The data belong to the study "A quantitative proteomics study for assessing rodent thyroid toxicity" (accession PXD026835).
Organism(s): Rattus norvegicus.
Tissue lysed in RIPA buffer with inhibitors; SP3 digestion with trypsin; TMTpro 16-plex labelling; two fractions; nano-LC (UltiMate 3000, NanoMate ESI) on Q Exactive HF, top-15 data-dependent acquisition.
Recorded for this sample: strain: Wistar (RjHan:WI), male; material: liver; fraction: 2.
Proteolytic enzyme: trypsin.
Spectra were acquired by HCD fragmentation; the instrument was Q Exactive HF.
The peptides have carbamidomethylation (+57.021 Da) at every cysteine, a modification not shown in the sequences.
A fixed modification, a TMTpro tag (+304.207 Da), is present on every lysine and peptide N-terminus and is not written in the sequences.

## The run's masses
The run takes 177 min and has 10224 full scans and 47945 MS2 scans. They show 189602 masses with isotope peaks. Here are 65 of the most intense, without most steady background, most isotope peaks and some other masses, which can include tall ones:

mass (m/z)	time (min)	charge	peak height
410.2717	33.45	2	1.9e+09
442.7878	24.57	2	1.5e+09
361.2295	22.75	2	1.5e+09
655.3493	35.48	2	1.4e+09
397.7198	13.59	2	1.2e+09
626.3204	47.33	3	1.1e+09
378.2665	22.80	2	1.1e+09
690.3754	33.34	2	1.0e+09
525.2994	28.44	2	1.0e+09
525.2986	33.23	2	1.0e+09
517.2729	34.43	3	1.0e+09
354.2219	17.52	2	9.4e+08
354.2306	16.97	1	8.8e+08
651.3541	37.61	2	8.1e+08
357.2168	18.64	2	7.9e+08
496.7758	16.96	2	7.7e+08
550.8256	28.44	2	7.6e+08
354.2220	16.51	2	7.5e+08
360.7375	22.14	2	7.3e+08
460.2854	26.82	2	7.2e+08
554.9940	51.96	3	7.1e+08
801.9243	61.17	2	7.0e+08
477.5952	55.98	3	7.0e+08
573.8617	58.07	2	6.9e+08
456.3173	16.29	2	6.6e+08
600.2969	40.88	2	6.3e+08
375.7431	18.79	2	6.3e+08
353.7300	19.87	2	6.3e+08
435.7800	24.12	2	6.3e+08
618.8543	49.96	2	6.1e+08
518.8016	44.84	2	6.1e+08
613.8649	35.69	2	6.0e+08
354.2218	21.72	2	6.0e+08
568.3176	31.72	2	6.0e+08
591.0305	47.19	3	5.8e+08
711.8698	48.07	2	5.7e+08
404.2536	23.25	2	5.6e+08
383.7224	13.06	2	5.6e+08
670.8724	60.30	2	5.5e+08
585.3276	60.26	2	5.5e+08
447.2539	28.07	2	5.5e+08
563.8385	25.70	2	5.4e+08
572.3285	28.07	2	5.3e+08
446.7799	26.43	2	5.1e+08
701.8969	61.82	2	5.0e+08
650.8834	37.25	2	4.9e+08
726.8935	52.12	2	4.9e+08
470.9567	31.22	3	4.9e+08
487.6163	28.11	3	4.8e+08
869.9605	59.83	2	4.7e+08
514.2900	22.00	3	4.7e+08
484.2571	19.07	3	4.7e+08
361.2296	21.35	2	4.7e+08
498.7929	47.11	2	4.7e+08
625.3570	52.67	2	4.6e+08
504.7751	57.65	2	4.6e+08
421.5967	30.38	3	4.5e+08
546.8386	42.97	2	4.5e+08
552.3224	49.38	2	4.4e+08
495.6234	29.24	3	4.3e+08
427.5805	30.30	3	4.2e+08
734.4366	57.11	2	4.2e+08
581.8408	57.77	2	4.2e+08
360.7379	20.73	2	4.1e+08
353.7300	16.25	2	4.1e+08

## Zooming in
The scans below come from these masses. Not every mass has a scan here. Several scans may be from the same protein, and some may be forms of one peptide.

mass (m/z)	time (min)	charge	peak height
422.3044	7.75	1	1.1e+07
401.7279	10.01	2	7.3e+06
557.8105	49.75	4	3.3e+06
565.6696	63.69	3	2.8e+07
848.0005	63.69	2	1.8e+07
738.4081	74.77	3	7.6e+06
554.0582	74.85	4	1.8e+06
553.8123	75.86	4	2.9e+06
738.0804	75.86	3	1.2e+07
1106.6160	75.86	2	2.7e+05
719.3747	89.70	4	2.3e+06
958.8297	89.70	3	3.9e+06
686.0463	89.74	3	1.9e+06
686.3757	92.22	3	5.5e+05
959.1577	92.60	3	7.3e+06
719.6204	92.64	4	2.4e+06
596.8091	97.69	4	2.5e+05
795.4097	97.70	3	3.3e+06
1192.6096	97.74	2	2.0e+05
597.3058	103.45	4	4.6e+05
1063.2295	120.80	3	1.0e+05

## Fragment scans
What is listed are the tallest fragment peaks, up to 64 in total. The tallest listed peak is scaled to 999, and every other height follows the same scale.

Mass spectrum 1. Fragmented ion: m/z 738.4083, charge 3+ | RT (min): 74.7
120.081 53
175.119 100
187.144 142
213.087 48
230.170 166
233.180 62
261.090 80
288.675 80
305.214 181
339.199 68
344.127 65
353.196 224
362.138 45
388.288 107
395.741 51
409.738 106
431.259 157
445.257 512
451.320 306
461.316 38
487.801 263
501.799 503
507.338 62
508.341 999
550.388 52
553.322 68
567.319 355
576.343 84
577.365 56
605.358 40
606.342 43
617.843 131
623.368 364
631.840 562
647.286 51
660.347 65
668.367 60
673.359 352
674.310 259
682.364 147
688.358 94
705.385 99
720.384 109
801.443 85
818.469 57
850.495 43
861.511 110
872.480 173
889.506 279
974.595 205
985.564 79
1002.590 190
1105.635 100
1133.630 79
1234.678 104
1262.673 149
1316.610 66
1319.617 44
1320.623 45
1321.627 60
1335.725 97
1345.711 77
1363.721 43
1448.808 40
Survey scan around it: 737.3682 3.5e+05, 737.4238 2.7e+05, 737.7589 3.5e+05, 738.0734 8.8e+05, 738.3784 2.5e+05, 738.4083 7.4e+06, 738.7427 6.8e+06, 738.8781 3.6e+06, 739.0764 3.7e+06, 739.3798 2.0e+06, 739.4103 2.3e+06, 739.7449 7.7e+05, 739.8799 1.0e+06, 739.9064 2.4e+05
Peptide: RDEIAIMETINN[+0.9840]GK [almost certain, 99%]
Protein: 4-trimethylaminobutyraldehyde dehydrogenase (Aldh9a1, Q9JLJ3)
Identified fragments:
120.081 53 ?
175.119 100 ?
187.144 142 ?
213.087 48 ?
230.170 166 ?
233.180 62 ?
261.090 80 int ME
288.675 80 b2++
305.214 181 whole tag
339.199 68 ?
344.127 65 int MET-H2O
353.196 224 b3++
362.138 45 int MET
388.288 107 ?
395.741 51 ?
409.738 106 b4++
431.259 157 ?
445.257 512 b5++
451.320 306 y1
461.316 38 b1
487.801 263 ?
501.799 503 b6++
507.338 62 ?
508.341 999 y2
550.388 52 ?
553.322 68 ?
567.319 355 b7++
576.343 84 b2
577.365 56 ?
605.358 40 y3-H2O
606.342 43 y3-NH3
617.843 131 ?
623.368 364 y3
631.840 562 b8++
647.286 51 ?
660.347 65 ?
668.367 60 ?
673.359 352 b9-H2O++
674.310 259 ?
682.364 147 b9++
688.358 94 b3-NH3
705.385 99 b3
720.384 109 y4-NH3
801.443 85 b4-NH3
818.469 57 b4
850.495 43 y5
861.511 110 a5
872.480 173 b5-NH3
889.506 279 b5
974.595 205 a6
985.564 79 b6-NH3
1002.590 190 b6
1105.635 100 a7
1133.630 79 b7
1234.678 104 a8
1262.673 149 b8
1316.610 66 ?
1319.617 44 ?
1320.623 45 ?
1321.627 60 ?
1335.725 97 a9
1345.711 77 b9-H2O
1363.721 43 b9
1448.808 40 ?

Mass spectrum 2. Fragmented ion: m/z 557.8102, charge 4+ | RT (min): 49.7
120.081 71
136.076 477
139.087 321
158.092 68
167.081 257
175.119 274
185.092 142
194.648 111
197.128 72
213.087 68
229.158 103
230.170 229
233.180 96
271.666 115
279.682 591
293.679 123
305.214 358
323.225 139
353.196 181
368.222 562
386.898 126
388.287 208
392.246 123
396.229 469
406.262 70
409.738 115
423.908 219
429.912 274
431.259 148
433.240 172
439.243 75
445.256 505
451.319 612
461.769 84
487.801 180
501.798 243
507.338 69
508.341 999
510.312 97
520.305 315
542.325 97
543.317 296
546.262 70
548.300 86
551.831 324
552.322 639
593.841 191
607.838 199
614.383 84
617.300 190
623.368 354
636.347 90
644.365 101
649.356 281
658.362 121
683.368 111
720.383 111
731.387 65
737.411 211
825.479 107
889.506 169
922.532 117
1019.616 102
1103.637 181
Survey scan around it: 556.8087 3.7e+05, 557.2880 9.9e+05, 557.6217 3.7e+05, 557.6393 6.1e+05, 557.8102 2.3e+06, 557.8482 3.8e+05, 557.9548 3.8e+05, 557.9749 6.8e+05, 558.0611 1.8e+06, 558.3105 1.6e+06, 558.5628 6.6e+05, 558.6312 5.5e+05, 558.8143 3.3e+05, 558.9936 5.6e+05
Relative to scan 1, the neutral mass is about 15.01 Da heavier. Shared peaks include scan 1's b3++, b4++, b5, b5++, b6++, y1 and y2.
Peptide: RDEIAIM[+15.9949]ETINNGK [highly likely, 90%]
Protein: 4-trimethylaminobutyraldehyde dehydrogenase (Aldh9a1, Q9JLJ3)
Identified fragments:
120.081 71 ?
136.076 477 ?
139.087 321 ?
158.092 68 ?
167.081 257 ?
175.119 274 ?
185.092 142 ?
194.648 111 ?
197.128 72 ?
213.087 68 ?
229.158 103 ?
230.170 229 ?
233.180 96 ?
271.666 115 ?
279.682 591 ?
293.679 123 ?
305.214 358 whole tag
323.225 139 ?
353.196 181 b3++
368.222 562 ?
386.898 126 ?
388.287 208 ?
392.246 123 ?
396.229 469 ?
406.262 70 ?
409.738 115 b4++
423.908 219 ?
429.912 274 ?
431.259 148 ?
433.240 172 ?
439.243 75 ?
445.256 505 b5++
451.319 612 y1
461.769 84 ?
487.801 180 ?
501.798 243 b6++
507.338 69 ?
508.341 999 y2
510.312 97 ?
520.305 315 ?
542.325 97 ?
543.317 296 ?
546.262 70 ?
548.300 86 ?
551.831 324 ?
552.322 639 ?
593.841 191 ?
607.838 199 ?
614.383 84 ?
617.300 190 ?
623.368 354 ?
636.347 90 ?
644.365 101 ?
649.356 281 ?
658.362 121 ?
683.368 111 ?
720.383 111 ?
731.387 65 ?
737.411 211 ?
825.479 107 ?
889.506 169 b5
922.532 117 ?
1019.616 102 ?
1103.637 181 ?

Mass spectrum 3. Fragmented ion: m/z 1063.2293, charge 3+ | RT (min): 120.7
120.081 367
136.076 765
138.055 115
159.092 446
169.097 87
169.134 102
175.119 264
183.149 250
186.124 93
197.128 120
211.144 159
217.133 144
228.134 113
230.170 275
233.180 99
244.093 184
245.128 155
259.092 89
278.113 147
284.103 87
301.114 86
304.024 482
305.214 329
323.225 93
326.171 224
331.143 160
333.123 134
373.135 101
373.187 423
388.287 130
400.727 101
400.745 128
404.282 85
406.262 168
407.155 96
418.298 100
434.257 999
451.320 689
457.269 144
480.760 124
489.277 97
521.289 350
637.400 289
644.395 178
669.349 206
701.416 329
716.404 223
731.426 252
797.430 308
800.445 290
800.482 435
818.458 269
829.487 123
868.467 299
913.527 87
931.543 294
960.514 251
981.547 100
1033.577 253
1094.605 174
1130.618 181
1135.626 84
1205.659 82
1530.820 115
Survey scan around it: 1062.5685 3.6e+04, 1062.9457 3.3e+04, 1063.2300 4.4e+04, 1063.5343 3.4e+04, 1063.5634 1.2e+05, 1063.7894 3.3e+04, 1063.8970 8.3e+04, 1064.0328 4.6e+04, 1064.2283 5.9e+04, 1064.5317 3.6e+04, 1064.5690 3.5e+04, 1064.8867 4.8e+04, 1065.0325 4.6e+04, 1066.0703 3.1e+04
Peptide: EPLGVCLGIGAWNYPFQIACWK [almost certain, 99%]
Protein: 4-trimethylaminobutyraldehyde dehydrogenase (Aldh9a1, Q9JLJ3)
Identified fragments:
120.081 367 F immonium
136.076 765 Y immonium
138.055 115 ?
159.092 446 W immonium
169.097 87 ?
169.134 102 ?
175.119 264 ?
183.149 250 int PL-CO
186.124 93 ?
197.128 120 ?
211.144 159 int PL
217.133 144 int PF-CO
228.134 113 int GIG
230.170 275 ?
233.180 99 ?
244.093 184 ?
245.128 155 int PF
259.092 89 ?
278.113 147 int NY
284.103 87 ?
301.114 86 ?
304.024 482 ?
305.214 329 whole tag
323.225 93 ?
326.171 224 ?
331.143 160 int CLG
333.123 134 ?
373.135 101 ?
373.187 423 int PFQ
388.287 130 ?
400.727 101 ?
400.745 128 ?
404.282 85 ?
406.262 168 a1
407.155 96 ?
418.298 100 ?
434.257 999 b1
451.320 689 y1
457.269 144 ?
480.760 124 ?
489.277 97 ?
521.289 350 ?
637.400 289 y2
644.395 178 b3
669.349 206 ?
701.416 329 b4
716.404 223 ?
731.426 252 ?
797.430 308 y3
800.445 290 ?
800.482 435 b5
818.458 269 ?
829.487 123 ?
868.467 299 y4
913.527 87 ?
931.543 294 ?
960.514 251 b6
981.547 100 y5
1033.577 253 ?
1094.605 174 ?
1130.618 181 b8
1135.626 84 ?
1205.659 82 ?
1530.820 115 ?

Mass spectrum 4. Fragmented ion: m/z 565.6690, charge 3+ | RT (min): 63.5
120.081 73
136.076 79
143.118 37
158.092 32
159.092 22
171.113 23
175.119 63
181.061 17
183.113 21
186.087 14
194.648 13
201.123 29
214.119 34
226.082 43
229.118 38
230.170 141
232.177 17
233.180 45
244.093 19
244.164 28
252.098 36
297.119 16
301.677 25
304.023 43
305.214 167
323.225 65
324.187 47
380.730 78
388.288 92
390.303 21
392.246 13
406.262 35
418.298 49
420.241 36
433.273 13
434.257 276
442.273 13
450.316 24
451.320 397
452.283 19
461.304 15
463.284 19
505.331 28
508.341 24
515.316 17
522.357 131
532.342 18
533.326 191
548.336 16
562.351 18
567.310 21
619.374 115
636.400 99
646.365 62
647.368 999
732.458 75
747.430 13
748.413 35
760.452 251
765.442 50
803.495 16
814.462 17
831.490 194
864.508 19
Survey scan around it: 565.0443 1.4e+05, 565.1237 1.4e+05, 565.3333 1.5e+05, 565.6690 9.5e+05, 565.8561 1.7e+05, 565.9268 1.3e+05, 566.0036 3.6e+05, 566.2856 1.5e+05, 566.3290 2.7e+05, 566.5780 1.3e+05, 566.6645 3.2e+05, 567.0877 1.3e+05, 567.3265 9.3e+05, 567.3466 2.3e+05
Peptide: EVNLAVENAK [almost certain, 99%]
Protein: 4-trimethylaminobutyraldehyde dehydrogenase (Aldh9a1, Q9JLJ3)
Identified fragments:
120.081 73 ?
136.076 79 ?
143.118 37 int AV-CO
158.092 32 int NA-CO
159.092 22 ?
171.113 23 int AV
175.119 63 ?
181.061 17 ?
183.113 21 ?
186.087 14 int NA
194.648 13 ?
201.123 29 int VE-CO
214.119 34 int VN
226.082 43 int EN-H2O
229.118 38 int VE
230.170 141 ?
232.177 17 ?
233.180 45 ?
244.093 19 int EN
244.164 28 ?
252.098 36 ?
297.119 16 ?
301.677 25 ?
304.023 43 ?
305.214 167 whole tag
323.225 65 ?
324.187 47 ?
380.730 78 ?
388.288 92 ?
390.303 21 ?
392.246 13 ?
406.262 35 a1
418.298 49 ?
420.241 36 ?
433.273 13 ?
434.257 276 b1
442.273 13 ?
450.316 24 ?
451.320 397 y1
452.283 19 ?
461.304 15 ?
463.284 19 ?
505.331 28 a2
508.341 24 ?
515.316 17 b2-H2O
522.357 131 y2
532.342 18 ?
533.326 191 b2
548.336 16 ?
562.351 18 ?
567.310 21 ?
619.374 115 a3
636.400 99 y3
646.365 62 ?
647.368 999 b3
732.458 75 a4
747.430 13 y4-H2O
748.413 35 y4-NH3
760.452 251 b4
765.442 50 y4
803.495 16 a5
814.462 17 b5-NH3
831.490 194 b5
864.508 19 y5

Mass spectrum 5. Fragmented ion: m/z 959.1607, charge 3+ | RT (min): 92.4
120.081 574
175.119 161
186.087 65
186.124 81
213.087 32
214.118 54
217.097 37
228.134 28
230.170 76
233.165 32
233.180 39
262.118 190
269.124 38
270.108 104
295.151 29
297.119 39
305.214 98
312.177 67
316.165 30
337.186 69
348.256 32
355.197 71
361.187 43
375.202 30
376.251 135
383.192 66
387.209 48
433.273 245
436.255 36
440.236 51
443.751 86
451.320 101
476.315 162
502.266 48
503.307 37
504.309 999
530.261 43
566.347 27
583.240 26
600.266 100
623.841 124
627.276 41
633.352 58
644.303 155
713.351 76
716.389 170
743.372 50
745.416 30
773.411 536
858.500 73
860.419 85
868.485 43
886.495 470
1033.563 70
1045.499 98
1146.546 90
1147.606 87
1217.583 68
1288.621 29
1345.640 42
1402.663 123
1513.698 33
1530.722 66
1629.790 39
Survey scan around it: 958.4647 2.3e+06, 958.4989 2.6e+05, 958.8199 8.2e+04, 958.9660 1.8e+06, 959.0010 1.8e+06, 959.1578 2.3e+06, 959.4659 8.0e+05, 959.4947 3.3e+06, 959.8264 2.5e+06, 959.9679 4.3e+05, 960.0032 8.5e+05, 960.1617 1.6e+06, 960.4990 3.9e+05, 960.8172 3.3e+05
Peptide: AGAPN[+0.9840]GLFNVVQGGAATGQFLCQHR [highly likely, 95%]
Protein: 4-trimethylaminobutyraldehyde dehydrogenase (Aldh9a1, Q9JLJ3)
Identified fragments:
120.081 574 F immonium
175.119 161 y1
186.087 65 int QG
186.124 81 int NV-CO
213.087 32 int PN[+0.9840]
214.118 54 int NV
217.097 37 ?
228.134 28 int VQ
230.170 76 ?
233.165 32 ?
233.180 39 ?
262.118 190 int FN
269.124 38 ?
270.108 104 int PN[+0.9840]G
295.151 29 y2-NH3
297.119 39 ?
305.214 98 whole tag
312.177 67 y2
316.165 30 ?
337.186 69 ?
348.256 32 a1
355.197 71 ?
361.187 43 int FNV
375.202 30 int LFN
376.251 135 b1
383.192 66 int PN[+0.9840]GL
387.209 48 ?
433.273 245 b2
436.255 36 ?
440.236 51 y3
443.751 86 ?
451.320 101 ?
476.315 162 a3
502.266 48 ?
503.307 37 ?
504.309 999 b3
530.261 43 int PN[+0.9840]GLF
566.347 27 ?
583.240 26 y4-NH3
600.266 100 y4
623.841 124 ?
627.276 41 ?
633.352 58 ?
644.303 155 int PN[+0.9840]GLFN
713.351 76 y5
716.389 170 b5
743.372 50 ?
745.416 30 a6
773.411 536 b6
858.500 73 a7
860.419 85 y6
868.485 43 b7-H2O
886.495 470 b7
1033.563 70 b8
1045.499 98 y8
1146.546 90 y9
1147.606 87 b9
1217.583 68 y10
1288.621 29 y11
1345.640 42 y12
1402.663 123 y13
1513.698 33 y14-NH3
1530.722 66 y14
1629.790 39 y15

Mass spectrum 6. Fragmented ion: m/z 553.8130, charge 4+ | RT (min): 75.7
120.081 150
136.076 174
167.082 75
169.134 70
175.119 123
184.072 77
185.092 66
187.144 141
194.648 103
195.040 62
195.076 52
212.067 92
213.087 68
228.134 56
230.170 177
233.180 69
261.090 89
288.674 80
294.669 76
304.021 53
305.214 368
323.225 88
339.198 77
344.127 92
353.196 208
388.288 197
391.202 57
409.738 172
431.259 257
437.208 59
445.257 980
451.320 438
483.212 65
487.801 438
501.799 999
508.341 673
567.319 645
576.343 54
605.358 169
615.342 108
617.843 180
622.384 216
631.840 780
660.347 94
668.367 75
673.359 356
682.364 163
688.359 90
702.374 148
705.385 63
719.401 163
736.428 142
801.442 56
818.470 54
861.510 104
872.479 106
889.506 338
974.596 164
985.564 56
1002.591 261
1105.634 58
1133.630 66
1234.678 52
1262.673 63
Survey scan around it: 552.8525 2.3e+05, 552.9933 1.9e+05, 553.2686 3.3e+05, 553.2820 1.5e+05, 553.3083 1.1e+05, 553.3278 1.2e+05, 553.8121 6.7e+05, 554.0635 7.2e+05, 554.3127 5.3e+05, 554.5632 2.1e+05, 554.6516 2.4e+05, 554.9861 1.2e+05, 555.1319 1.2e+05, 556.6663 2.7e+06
Against scan 1, this peptide measures about 0.98 Da lighter. Shared peaks include that scan's b6++, b7, b7++, b8, b8++, b9++, y1 and y2. Shifted by that mass: scan 1's y3 to 622.384.
Peptide: RDEIAIMETINNGK [almost certain, 99%]
Protein: 4-trimethylaminobutyraldehyde dehydrogenase (Aldh9a1, Q9JLJ3)
Identified fragments:
120.081 150 ?
136.076 174 ?
167.082 75 ?
169.134 70 ?
175.119 123 ?
184.072 77 ?
185.092 66 ?
187.144 141 ?
194.648 103 ?
195.040 62 ?
195.076 52 ?
212.067 92 ?
213.087 68 ?
228.134 56 int IN
230.170 177 ?
233.180 69 ?
261.090 89 int ME
288.674 80 b2++
294.669 76 ?
304.021 53 ?
305.214 368 whole tag
323.225 88 ?
339.198 77 ?
344.127 92 ?
353.196 208 b3++
388.288 197 ?
391.202 57 ?
409.738 172 b4++
431.259 257 ?
437.208 59 ?
445.257 980 b5++
451.320 438 y1
483.212 65 ?
487.801 438 ?
501.799 999 b6++
508.341 673 y2
567.319 645 b7++
576.343 54 b2
605.358 169 y3-NH3
615.342 108 ?
617.843 180 ?
622.384 216 y3
631.840 780 b8++
660.347 94 ?
668.367 75 ?
673.359 356 b9-H2O++
682.364 163 b9++
688.359 90 b3-NH3
702.374 148 ?
705.385 63 b3
719.401 163 y4-NH3
736.428 142 y4
801.442 56 b4-NH3
818.470 54 b4
861.510 104 a5
872.479 106 b5-NH3
889.506 338 b5
974.596 164 a6
985.564 56 b6-NH3
1002.591 261 b6
1105.634 58 a7
1133.630 66 b7
1234.678 52 a8
1262.673 63 b8

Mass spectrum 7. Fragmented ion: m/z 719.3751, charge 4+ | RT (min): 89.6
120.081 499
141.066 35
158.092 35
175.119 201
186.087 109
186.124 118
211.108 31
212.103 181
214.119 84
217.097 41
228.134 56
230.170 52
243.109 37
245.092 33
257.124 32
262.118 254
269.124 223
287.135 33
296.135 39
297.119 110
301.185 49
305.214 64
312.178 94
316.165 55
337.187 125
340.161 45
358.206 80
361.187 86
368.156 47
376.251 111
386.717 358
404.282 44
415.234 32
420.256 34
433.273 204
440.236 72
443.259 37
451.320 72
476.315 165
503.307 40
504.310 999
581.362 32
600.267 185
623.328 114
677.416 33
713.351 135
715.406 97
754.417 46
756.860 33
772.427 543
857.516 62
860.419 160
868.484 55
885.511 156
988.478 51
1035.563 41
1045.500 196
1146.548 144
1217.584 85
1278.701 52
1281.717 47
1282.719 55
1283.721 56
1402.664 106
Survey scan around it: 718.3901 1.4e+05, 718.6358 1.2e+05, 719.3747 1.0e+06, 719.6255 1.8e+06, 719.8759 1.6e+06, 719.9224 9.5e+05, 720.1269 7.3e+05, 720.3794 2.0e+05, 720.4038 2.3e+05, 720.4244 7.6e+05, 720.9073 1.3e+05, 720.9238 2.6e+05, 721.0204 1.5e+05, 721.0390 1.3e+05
Relative to scan 5, the neutral mass is about 0.99 Da lighter. The peaks in common include scan 5's y3, y4, y5, y6, y8, y9, y10 and y13. Shifted by that mass: scan 5's b5 to 715.406, b6 to 772.427, b7 to 885.511.
Peptide: AGAPNGLFNVVQGGAATGQFLCQHR [almost certain, 99%]
Protein: 4-trimethylaminobutyraldehyde dehydrogenase (Aldh9a1, Q9JLJ3)
Identified fragments:
120.081 499 F immonium
141.066 35 ?
158.092 35 y1-NH3
175.119 201 y1
186.087 109 int QG
186.124 118 int NV-CO
211.108 31 ?
212.103 181 int PN
214.119 84 int NV
217.097 41 ?
228.134 56 int VQ
230.170 52 ?
243.109 37 int QGG
245.092 33 ?
257.124 32 int GGAA
262.118 254 int FN
269.124 223 int PNG
287.135 33 int TGQ
296.135 39 ?
297.119 110 ?
301.185 49 ?
305.214 64 whole tag
312.178 94 y2
316.165 55 ?
337.187 125 ?
340.161 45 int GAPN
358.206 80 ?
361.187 86 int FNV
368.156 47 ?
376.251 111 b1
386.717 358 ?
404.282 44 ?
415.234 32 ?
420.256 34 ?
433.273 204 b2
440.236 72 y3
443.259 37 ?
451.320 72 ?
476.315 165 a3
503.307 40 ?
504.310 999 b3
581.362 32 ?
600.267 185 y4
623.328 114 ?
677.416 33 ?
713.351 135 y5
715.406 97 b5
754.417 46 b6-H2O
756.860 33 y14-H2O++
772.427 543 b6
857.516 62 a7
860.419 160 y6
868.484 55 b7-NH3
885.511 156 b7
988.478 51 y7
1035.563 41 ?
1045.500 196 y8
1146.548 144 y9
1217.584 85 y10
1278.701 52 ?
1281.717 47 ?
1282.719 55 ?
1283.721 56 ?
1402.664 106 y13

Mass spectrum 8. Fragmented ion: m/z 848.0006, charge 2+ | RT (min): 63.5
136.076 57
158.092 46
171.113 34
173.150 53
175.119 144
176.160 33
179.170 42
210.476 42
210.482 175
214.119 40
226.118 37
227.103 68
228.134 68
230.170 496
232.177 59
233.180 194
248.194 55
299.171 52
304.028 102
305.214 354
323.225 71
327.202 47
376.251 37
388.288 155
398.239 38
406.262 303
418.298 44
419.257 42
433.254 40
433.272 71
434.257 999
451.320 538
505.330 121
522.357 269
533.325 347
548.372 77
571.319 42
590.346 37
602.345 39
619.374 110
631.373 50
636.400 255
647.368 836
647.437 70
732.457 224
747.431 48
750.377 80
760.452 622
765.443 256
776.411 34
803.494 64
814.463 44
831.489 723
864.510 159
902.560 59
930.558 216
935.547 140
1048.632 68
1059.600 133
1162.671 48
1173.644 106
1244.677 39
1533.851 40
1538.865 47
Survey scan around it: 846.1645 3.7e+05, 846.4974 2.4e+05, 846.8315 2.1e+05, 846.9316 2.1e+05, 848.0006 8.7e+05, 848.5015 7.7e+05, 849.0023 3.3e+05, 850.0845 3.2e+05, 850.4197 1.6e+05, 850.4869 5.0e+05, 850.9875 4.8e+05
The same neutral mass as scan 4, at another charge and at about the same time. Shared peaks include scan 4's b3, b4, b5, y1, y2, y3, y4 and y5.
Peptide: EVNLAVENAK [almost certain, 99%]
Protein: 4-trimethylaminobutyraldehyde dehydrogenase (Aldh9a1, Q9JLJ3)
Identified fragments:
136.076 57 ?
158.092 46 ?
171.113 34 int AV
173.150 53 ?
175.119 144 ?
176.160 33 ?
179.170 42 ?
210.476 42 ?
210.482 175 ?
214.119 40 int VN
226.118 37 ?
227.103 68 ?
228.134 68 int NL
230.170 496 ?
232.177 59 ?
233.180 194 ?
248.194 55 ?
299.171 52 int NLA
304.028 102 ?
305.214 354 whole tag
323.225 71 ?
327.202 47 int VNL
376.251 37 ?
388.288 155 ?
398.239 38 int VNLA
406.262 303 a1
418.298 44 ?
419.257 42 ?
433.254 40 ?
433.272 71 ?
434.257 999 b1
451.320 538 y1
505.330 121 a2
522.357 269 y2
533.325 347 b2
548.372 77 ?
571.319 42 ?
590.346 37 ?
602.345 39 ?
619.374 110 a3
631.373 50 y9++
636.400 255 y3
647.368 836 b3
647.437 70 ?
732.457 224 a4
747.431 48 y4-H2O
750.377 80 ?
760.452 622 b4
765.443 256 y4
776.411 34 ?
803.494 64 a5
814.463 44 b5-NH3
831.489 723 b5
864.510 159 y5
902.560 59 a6
930.558 216 b6
935.547 140 y6
1048.632 68 y7
1059.600 133 b7
1162.671 48 y8
1173.644 106 b8
1244.677 39 b9
1533.851 40 ?
1538.865 47 ?

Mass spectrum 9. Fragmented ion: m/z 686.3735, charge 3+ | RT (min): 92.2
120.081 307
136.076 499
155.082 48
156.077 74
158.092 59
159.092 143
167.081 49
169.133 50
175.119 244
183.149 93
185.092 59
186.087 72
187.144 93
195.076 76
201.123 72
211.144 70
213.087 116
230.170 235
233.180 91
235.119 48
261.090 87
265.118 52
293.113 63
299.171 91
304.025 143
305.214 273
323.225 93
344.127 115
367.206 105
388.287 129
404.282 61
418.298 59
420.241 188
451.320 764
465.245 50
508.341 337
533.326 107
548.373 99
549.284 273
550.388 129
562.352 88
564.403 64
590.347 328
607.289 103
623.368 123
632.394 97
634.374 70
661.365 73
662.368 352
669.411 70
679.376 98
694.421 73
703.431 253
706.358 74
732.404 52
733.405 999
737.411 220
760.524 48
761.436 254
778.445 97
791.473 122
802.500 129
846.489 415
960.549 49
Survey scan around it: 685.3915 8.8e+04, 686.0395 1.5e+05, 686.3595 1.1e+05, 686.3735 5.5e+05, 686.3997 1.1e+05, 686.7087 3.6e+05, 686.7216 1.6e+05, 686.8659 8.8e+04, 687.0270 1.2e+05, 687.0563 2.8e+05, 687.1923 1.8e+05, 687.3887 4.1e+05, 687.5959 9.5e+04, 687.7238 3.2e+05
Against scan 1, this peptide measures about 156.10 Da lighter. Recurring here: that scan's y1, y2 and y3. Moved by the same mass: scan 1's b2 to 420.241 (b1 here), b3 to 549.284 (b2 here), b4 to 662.368 (b3 here), b5 to 733.405 (b4 here), b6 to 846.489 (b5 here).
Peptide: DEIAIMETINN[+0.9840]GK [almost certain, 99%]
Protein: 4-trimethylaminobutyraldehyde dehydrogenase (Aldh9a1, Q9JLJ3)
Identified fragments:
120.081 307 ?
136.076 499 ?
155.082 48 ?
156.077 74 ?
158.092 59 ?
159.092 143 ?
167.081 49 ?
169.133 50 ?
175.119 244 ?
183.149 93 ?
185.092 59 ?
186.087 72 ?
187.144 93 ?
195.076 76 ?
201.123 72 ?
211.144 70 ?
213.087 116 ?
230.170 235 ?
233.180 91 ?
235.119 48 ?
261.090 87 ?
265.118 52 ?
293.113 63 ?
299.171 91 ?
304.025 143 ?
305.214 273 whole tag
323.225 93 ?
344.127 115 ?
367.206 105 ?
388.287 129 ?
404.282 61 ?
418.298 59 ?
420.241 188 b1
451.320 764 y1
465.245 50 ?
508.341 337 y2
533.326 107 ?
548.373 99 ?
549.284 273 b2
550.388 129 ?
562.352 88 ?
564.403 64 ?
590.347 328 ?
607.289 103 ?
623.368 123 y3
632.394 97 ?
634.374 70 a3
661.365 73 ?
662.368 352 b3
669.411 70 ?
679.376 98 ?
694.421 73 ?
703.431 253 ?
706.358 74 ?
732.404 52 ?
733.405 999 b4
737.411 220 y4
760.524 48 ?
761.436 254 ?
778.445 97 ?
791.473 122 ?
802.500 129 ?
846.489 415 b5
960.549 49 ?

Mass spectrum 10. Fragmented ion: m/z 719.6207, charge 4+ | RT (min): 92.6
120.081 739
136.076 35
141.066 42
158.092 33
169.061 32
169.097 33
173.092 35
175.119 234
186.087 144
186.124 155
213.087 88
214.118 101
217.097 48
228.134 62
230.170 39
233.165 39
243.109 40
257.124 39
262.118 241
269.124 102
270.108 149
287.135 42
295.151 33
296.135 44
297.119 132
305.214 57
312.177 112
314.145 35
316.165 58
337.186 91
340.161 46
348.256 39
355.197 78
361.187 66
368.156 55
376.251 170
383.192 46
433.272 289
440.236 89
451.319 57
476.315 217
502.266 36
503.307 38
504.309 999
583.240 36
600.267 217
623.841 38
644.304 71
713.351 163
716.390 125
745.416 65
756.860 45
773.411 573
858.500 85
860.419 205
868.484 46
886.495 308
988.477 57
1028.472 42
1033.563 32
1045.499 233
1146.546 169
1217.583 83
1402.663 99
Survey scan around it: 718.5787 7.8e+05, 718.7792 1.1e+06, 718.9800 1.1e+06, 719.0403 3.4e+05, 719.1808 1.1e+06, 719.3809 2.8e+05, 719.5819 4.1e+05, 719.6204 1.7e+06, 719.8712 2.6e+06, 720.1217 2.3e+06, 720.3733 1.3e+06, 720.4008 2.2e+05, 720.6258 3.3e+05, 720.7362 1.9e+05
Same neutral mass as scan 5, at another charge and at about the same time. Shared peaks include that scan's y3, y4, y5, y6, y8, y9, y10 and y13.
Peptide: AGAPN[+0.9840]GLFNVVQGGAATGQFLCQHR [almost certain, 98%]
Protein: 4-trimethylaminobutyraldehyde dehydrogenase (Aldh9a1, Q9JLJ3)
Identified fragments:
120.081 739 F immonium
136.076 35 ?
141.066 42 ?
158.092 33 y1-NH3
169.061 32 ?
169.097 33 int AP
173.092 35 int AT
175.119 234 y1
186.087 144 int QG
186.124 155 int NV-CO
213.087 88 int PN[+0.9840]
214.118 101 int NV
217.097 48 ?
228.134 62 int VQ
230.170 39 ?
233.165 39 ?
243.109 40 int QGG
257.124 39 int GGAA
262.118 241 int FN
269.124 102 int TGQ-H2O
270.108 149 int PN[+0.9840]G
287.135 42 int TGQ
295.151 33 y2-NH3
296.135 44 ?
297.119 132 ?
305.214 57 whole tag
312.177 112 y2
314.145 35 int QGGA
316.165 58 ?
337.186 91 ?
340.161 46 ?
348.256 39 a1
355.197 78 ?
361.187 66 int FNV
368.156 55 ?
376.251 170 b1
383.192 46 int PN[+0.9840]GL
433.272 289 b2
440.236 89 y3
451.319 57 ?
476.315 217 a3
502.266 36 ?
503.307 38 ?
504.309 999 b3
583.240 36 y4-NH3
600.267 217 y4
623.841 38 ?
644.304 71 int PN[+0.9840]GLFN
713.351 163 y5
716.390 125 b5
745.416 65 a6
756.860 45 y14-H2O++
773.411 573 b6
858.500 85 a7
860.419 205 y6
868.484 46 b7-H2O
886.495 308 b7
988.477 57 y7
1028.472 42 y8-NH3
1033.563 32 b8
1045.499 233 y8
1146.546 169 y9
1217.583 83 y10
1402.663 99 y13

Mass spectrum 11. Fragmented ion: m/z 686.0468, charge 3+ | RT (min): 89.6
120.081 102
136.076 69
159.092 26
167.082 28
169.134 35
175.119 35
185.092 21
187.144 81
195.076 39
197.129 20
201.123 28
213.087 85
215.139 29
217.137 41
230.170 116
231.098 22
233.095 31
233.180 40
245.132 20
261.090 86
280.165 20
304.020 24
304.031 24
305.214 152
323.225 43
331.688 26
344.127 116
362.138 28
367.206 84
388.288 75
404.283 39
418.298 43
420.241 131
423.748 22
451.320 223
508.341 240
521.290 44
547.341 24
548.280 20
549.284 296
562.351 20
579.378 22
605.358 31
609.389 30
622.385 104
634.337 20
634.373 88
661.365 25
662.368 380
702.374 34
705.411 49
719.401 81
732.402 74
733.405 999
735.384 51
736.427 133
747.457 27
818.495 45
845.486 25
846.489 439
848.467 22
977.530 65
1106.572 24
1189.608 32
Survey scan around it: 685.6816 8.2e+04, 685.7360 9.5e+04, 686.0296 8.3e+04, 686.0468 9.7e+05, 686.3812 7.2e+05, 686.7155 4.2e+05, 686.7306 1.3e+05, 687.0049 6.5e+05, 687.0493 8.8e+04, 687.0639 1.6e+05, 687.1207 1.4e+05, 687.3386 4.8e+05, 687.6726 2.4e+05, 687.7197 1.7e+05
Against scan 9, the neutral mass is about 0.98 Da lighter. Recurring here: that scan's b1, b2, b3, b4, b5, y1 and y2. Moved by the same mass: scan 9's y3 to 622.385, y4 to 736.427.
Peptide: DEIAIMETINNGK [almost certain, 99%]
Protein: 4-trimethylaminobutyraldehyde dehydrogenase (Aldh9a1, Q9JLJ3)
Identified fragments:
120.081 102 ?
136.076 69 ?
159.092 26 ?
167.082 28 ?
169.134 35 ?
175.119 35 ?
185.092 21 ?
187.144 81 int TI-CO
195.076 39 ?
197.129 20 int TI-H2O
201.123 28 ?
213.087 85 int ET-H2O
215.139 29 int TI
217.137 41 int IM-CO
230.170 116 ?
231.098 22 int ET
233.095 31 int ME-CO
233.180 40 ?
245.132 20 int IM
261.090 86 int ME
280.165 20 ?
304.020 24 ?
304.031 24 ?
305.214 152 whole tag
323.225 43 ?
331.688 26 ?
344.127 116 int MET-H2O
362.138 28 int MET
367.206 84 ?
388.288 75 ?
404.283 39 ?
418.298 43 ?
420.241 131 b1
423.748 22 ?
451.320 223 y1
508.341 240 y2
521.290 44 a2
547.341 24 ?
548.280 20 ?
549.284 296 b2
562.351 20 ?
579.378 22 ?
605.358 31 y3-NH3
609.389 30 ?
622.385 104 y3
634.337 20 ?
634.373 88 a3
661.365 25 ?
662.368 380 b3
702.374 34 ?
705.411 49 a4
719.401 81 y4-NH3
732.402 74 ?
733.405 999 b4
735.384 51 ?
736.427 133 y4
747.457 27 ?
818.495 45 a5
845.486 25 ?
846.489 439 b5
848.467 22 ?
977.530 65 b6
1106.572 24 b7
1189.608 32 b8-H2O

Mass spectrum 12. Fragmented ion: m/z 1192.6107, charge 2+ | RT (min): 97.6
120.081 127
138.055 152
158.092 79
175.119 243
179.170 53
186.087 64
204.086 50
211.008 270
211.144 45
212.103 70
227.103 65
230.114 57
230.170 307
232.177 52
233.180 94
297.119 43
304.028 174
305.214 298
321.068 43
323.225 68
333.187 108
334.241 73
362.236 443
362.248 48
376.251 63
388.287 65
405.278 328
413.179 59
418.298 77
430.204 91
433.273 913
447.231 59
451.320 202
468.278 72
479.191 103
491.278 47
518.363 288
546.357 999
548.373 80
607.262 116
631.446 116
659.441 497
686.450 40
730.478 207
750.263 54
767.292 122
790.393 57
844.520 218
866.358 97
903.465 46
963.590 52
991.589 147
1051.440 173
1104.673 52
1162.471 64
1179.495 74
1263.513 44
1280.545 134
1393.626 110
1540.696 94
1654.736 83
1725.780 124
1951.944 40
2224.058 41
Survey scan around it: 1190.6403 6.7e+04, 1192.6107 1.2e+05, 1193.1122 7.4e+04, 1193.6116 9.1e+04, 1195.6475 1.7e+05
Peptide: GALLANFLTQGQVCCNGTR [almost certain, 99%]
Protein: 4-trimethylaminobutyraldehyde dehydrogenase (Aldh9a1, Q9JLJ3)
Identified fragments:
120.081 127 F immonium
138.055 152 ?
158.092 79 y1-NH3
175.119 243 y1
179.170 53 ?
186.087 64 int AN
204.086 50 ?
211.008 270 ?
211.144 45 ?
212.103 70 int TQ-H2O
227.103 65 ?
230.114 57 int TQ
230.170 307 ?
232.177 52 ?
233.180 94 ?
297.119 43 ?
304.028 174 ?
305.214 298 whole tag
321.068 43 int CC
323.225 68 ?
333.187 108 y3
334.241 73 a1
362.236 443 b1
362.248 48 ?
376.251 63 ?
388.287 65 ?
405.278 328 a2
413.179 59 ?
418.298 77 ?
430.204 91 y4-NH3
433.273 913 b2
447.231 59 y4
451.320 202 ?
468.278 72 ?
479.191 103 ?
491.278 47 ?
518.363 288 a3
546.357 999 b3
548.373 80 ?
607.262 116 y5
631.446 116 a4
659.441 497 b4
686.450 40 ?
730.478 207 b5
750.263 54 y6-NH3
767.292 122 y6
790.393 57 ?
844.520 218 b6
866.358 97 y7
903.465 46 ?
963.590 52 a7
991.589 147 b7
1051.440 173 y9
1104.673 52 b8
1162.471 64 y10-NH3
1179.495 74 y10
1263.513 44 y11-NH3
1280.545 134 y11
1393.626 110 y12
1540.696 94 y13
1654.736 83 y14
1725.780 124 y15
1951.944 40 y17
2224.058 41 ?

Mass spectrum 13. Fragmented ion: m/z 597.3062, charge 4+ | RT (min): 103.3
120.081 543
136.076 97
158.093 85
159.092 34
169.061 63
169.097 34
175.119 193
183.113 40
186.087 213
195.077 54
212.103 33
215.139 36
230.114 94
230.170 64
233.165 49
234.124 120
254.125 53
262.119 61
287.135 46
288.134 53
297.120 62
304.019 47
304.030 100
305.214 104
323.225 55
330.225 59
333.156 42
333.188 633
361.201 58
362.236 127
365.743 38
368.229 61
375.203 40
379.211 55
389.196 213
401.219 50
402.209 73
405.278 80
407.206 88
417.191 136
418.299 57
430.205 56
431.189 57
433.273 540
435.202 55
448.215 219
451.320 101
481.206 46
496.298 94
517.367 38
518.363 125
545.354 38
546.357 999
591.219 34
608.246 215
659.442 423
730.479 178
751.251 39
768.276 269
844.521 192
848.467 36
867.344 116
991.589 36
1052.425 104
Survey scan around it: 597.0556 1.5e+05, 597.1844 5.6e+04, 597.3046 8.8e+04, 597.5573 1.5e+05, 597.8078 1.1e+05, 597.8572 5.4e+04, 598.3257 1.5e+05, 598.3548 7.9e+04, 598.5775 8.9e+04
Peptide: GALLANFLTQGQVCCN[+0.9840]GTR selected as M+1 [highly likely, 90%]
Protein: 4-trimethylaminobutyraldehyde dehydrogenase (Aldh9a1, Q9JLJ3)
Identified fragments:
120.081 543 F immonium
136.076 97 ?
158.093 85 y1-NH3
159.092 34 ?
169.061 63 ?
169.097 34 ?
175.119 193 y1
183.113 40 ?
186.087 213 int AN
195.077 54 ?
212.103 33 int TQ-H2O
215.139 36 int LT
230.114 94 int TQ
230.170 64 ?
233.165 49 ?
234.124 120 int NF-CO
254.125 53 ?
262.119 61 int NF
287.135 46 int TQG
288.134 53 ?
297.120 62 ?
304.019 47 ?
304.030 100 ?
305.214 104 whole tag
323.225 55 ?
330.225 59 ?
333.156 42 int ANF
333.188 633 y3
361.201 58 ?
362.236 127 b1
365.743 38 ?
368.229 61 ?
375.203 40 int NFL
379.211 55 ?
389.196 213 ?
401.219 50 ?
402.209 73 ?
405.278 80 a2
407.206 88 ?
417.191 136 ?
418.299 57 ?
430.205 56 y4-H2O
431.189 57 y4-NH3
433.273 540 b2
435.202 55 ?
448.215 219 y4
451.320 101 ?
481.206 46 ?
496.298 94 ?
517.367 38 ?
518.363 125 a3
545.354 38 ?
546.357 999 b3
591.219 34 y5-NH3
608.246 215 y5
659.442 423 b4
730.479 178 b5
751.251 39 y6-NH3
768.276 269 y6
844.521 192 b6
848.467 36 ?
867.344 116 y7
991.589 36 b7
1052.425 104 y9

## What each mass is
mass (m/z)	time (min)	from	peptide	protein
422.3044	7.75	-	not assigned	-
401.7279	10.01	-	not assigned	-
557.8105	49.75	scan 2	RDEIAIM[+15.9949]ETINNGK	Aldh9a1
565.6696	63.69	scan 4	EVNLAVENAK	Aldh9a1
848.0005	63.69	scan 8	EVNLAVENAK	Aldh9a1
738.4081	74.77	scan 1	RDEIAIMETINN[+0.9840]GK	Aldh9a1
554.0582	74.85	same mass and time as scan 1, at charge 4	RDEIAIMETINN[+0.9840]GK	Aldh9a1
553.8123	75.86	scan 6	RDEIAIMETINNGK	Aldh9a1
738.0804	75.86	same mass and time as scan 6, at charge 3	RDEIAIMETINNGK	Aldh9a1
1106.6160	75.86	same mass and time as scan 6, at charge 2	RDEIAIMETINNGK	Aldh9a1
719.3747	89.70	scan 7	AGAPNGLFNVVQGGAATGQFLCQHR	Aldh9a1
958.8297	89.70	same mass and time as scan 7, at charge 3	AGAPNGLFNVVQGGAATGQFLCQHR	Aldh9a1
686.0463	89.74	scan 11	DEIAIMETINNGK	Aldh9a1
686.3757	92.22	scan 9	DEIAIMETINN[+0.9840]GK	Aldh9a1
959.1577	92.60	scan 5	AGAPN[+0.9840]GLFNVVQGGAATGQFLCQHR	Aldh9a1
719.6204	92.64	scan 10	AGAPN[+0.9840]GLFNVVQGGAATGQFLCQHR	Aldh9a1
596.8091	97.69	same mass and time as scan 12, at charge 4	GALLANFLTQGQVCCNGTR	Aldh9a1
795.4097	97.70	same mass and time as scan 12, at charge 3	GALLANFLTQGQVCCNGTR	Aldh9a1
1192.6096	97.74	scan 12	GALLANFLTQGQVCCNGTR	Aldh9a1
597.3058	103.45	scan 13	GALLANFLTQGQVCCN[+0.9840]GTR selected as M+1	Aldh9a1
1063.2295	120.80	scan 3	EPLGVCLGIGAWNYPFQIACWK	Aldh9a1

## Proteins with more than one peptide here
- Scans 1, 2, 3, 4, 5, 6, 7, 8, 9, 10, 11, 12 and 13: 6 peptides of 4-trimethylaminobutyraldehyde dehydrogenase (Aldh9a1, Q9JLJ3). These scans cover residues 50-59, 88-101, 145-166, 199-223 and 275-293 of its 494 residues.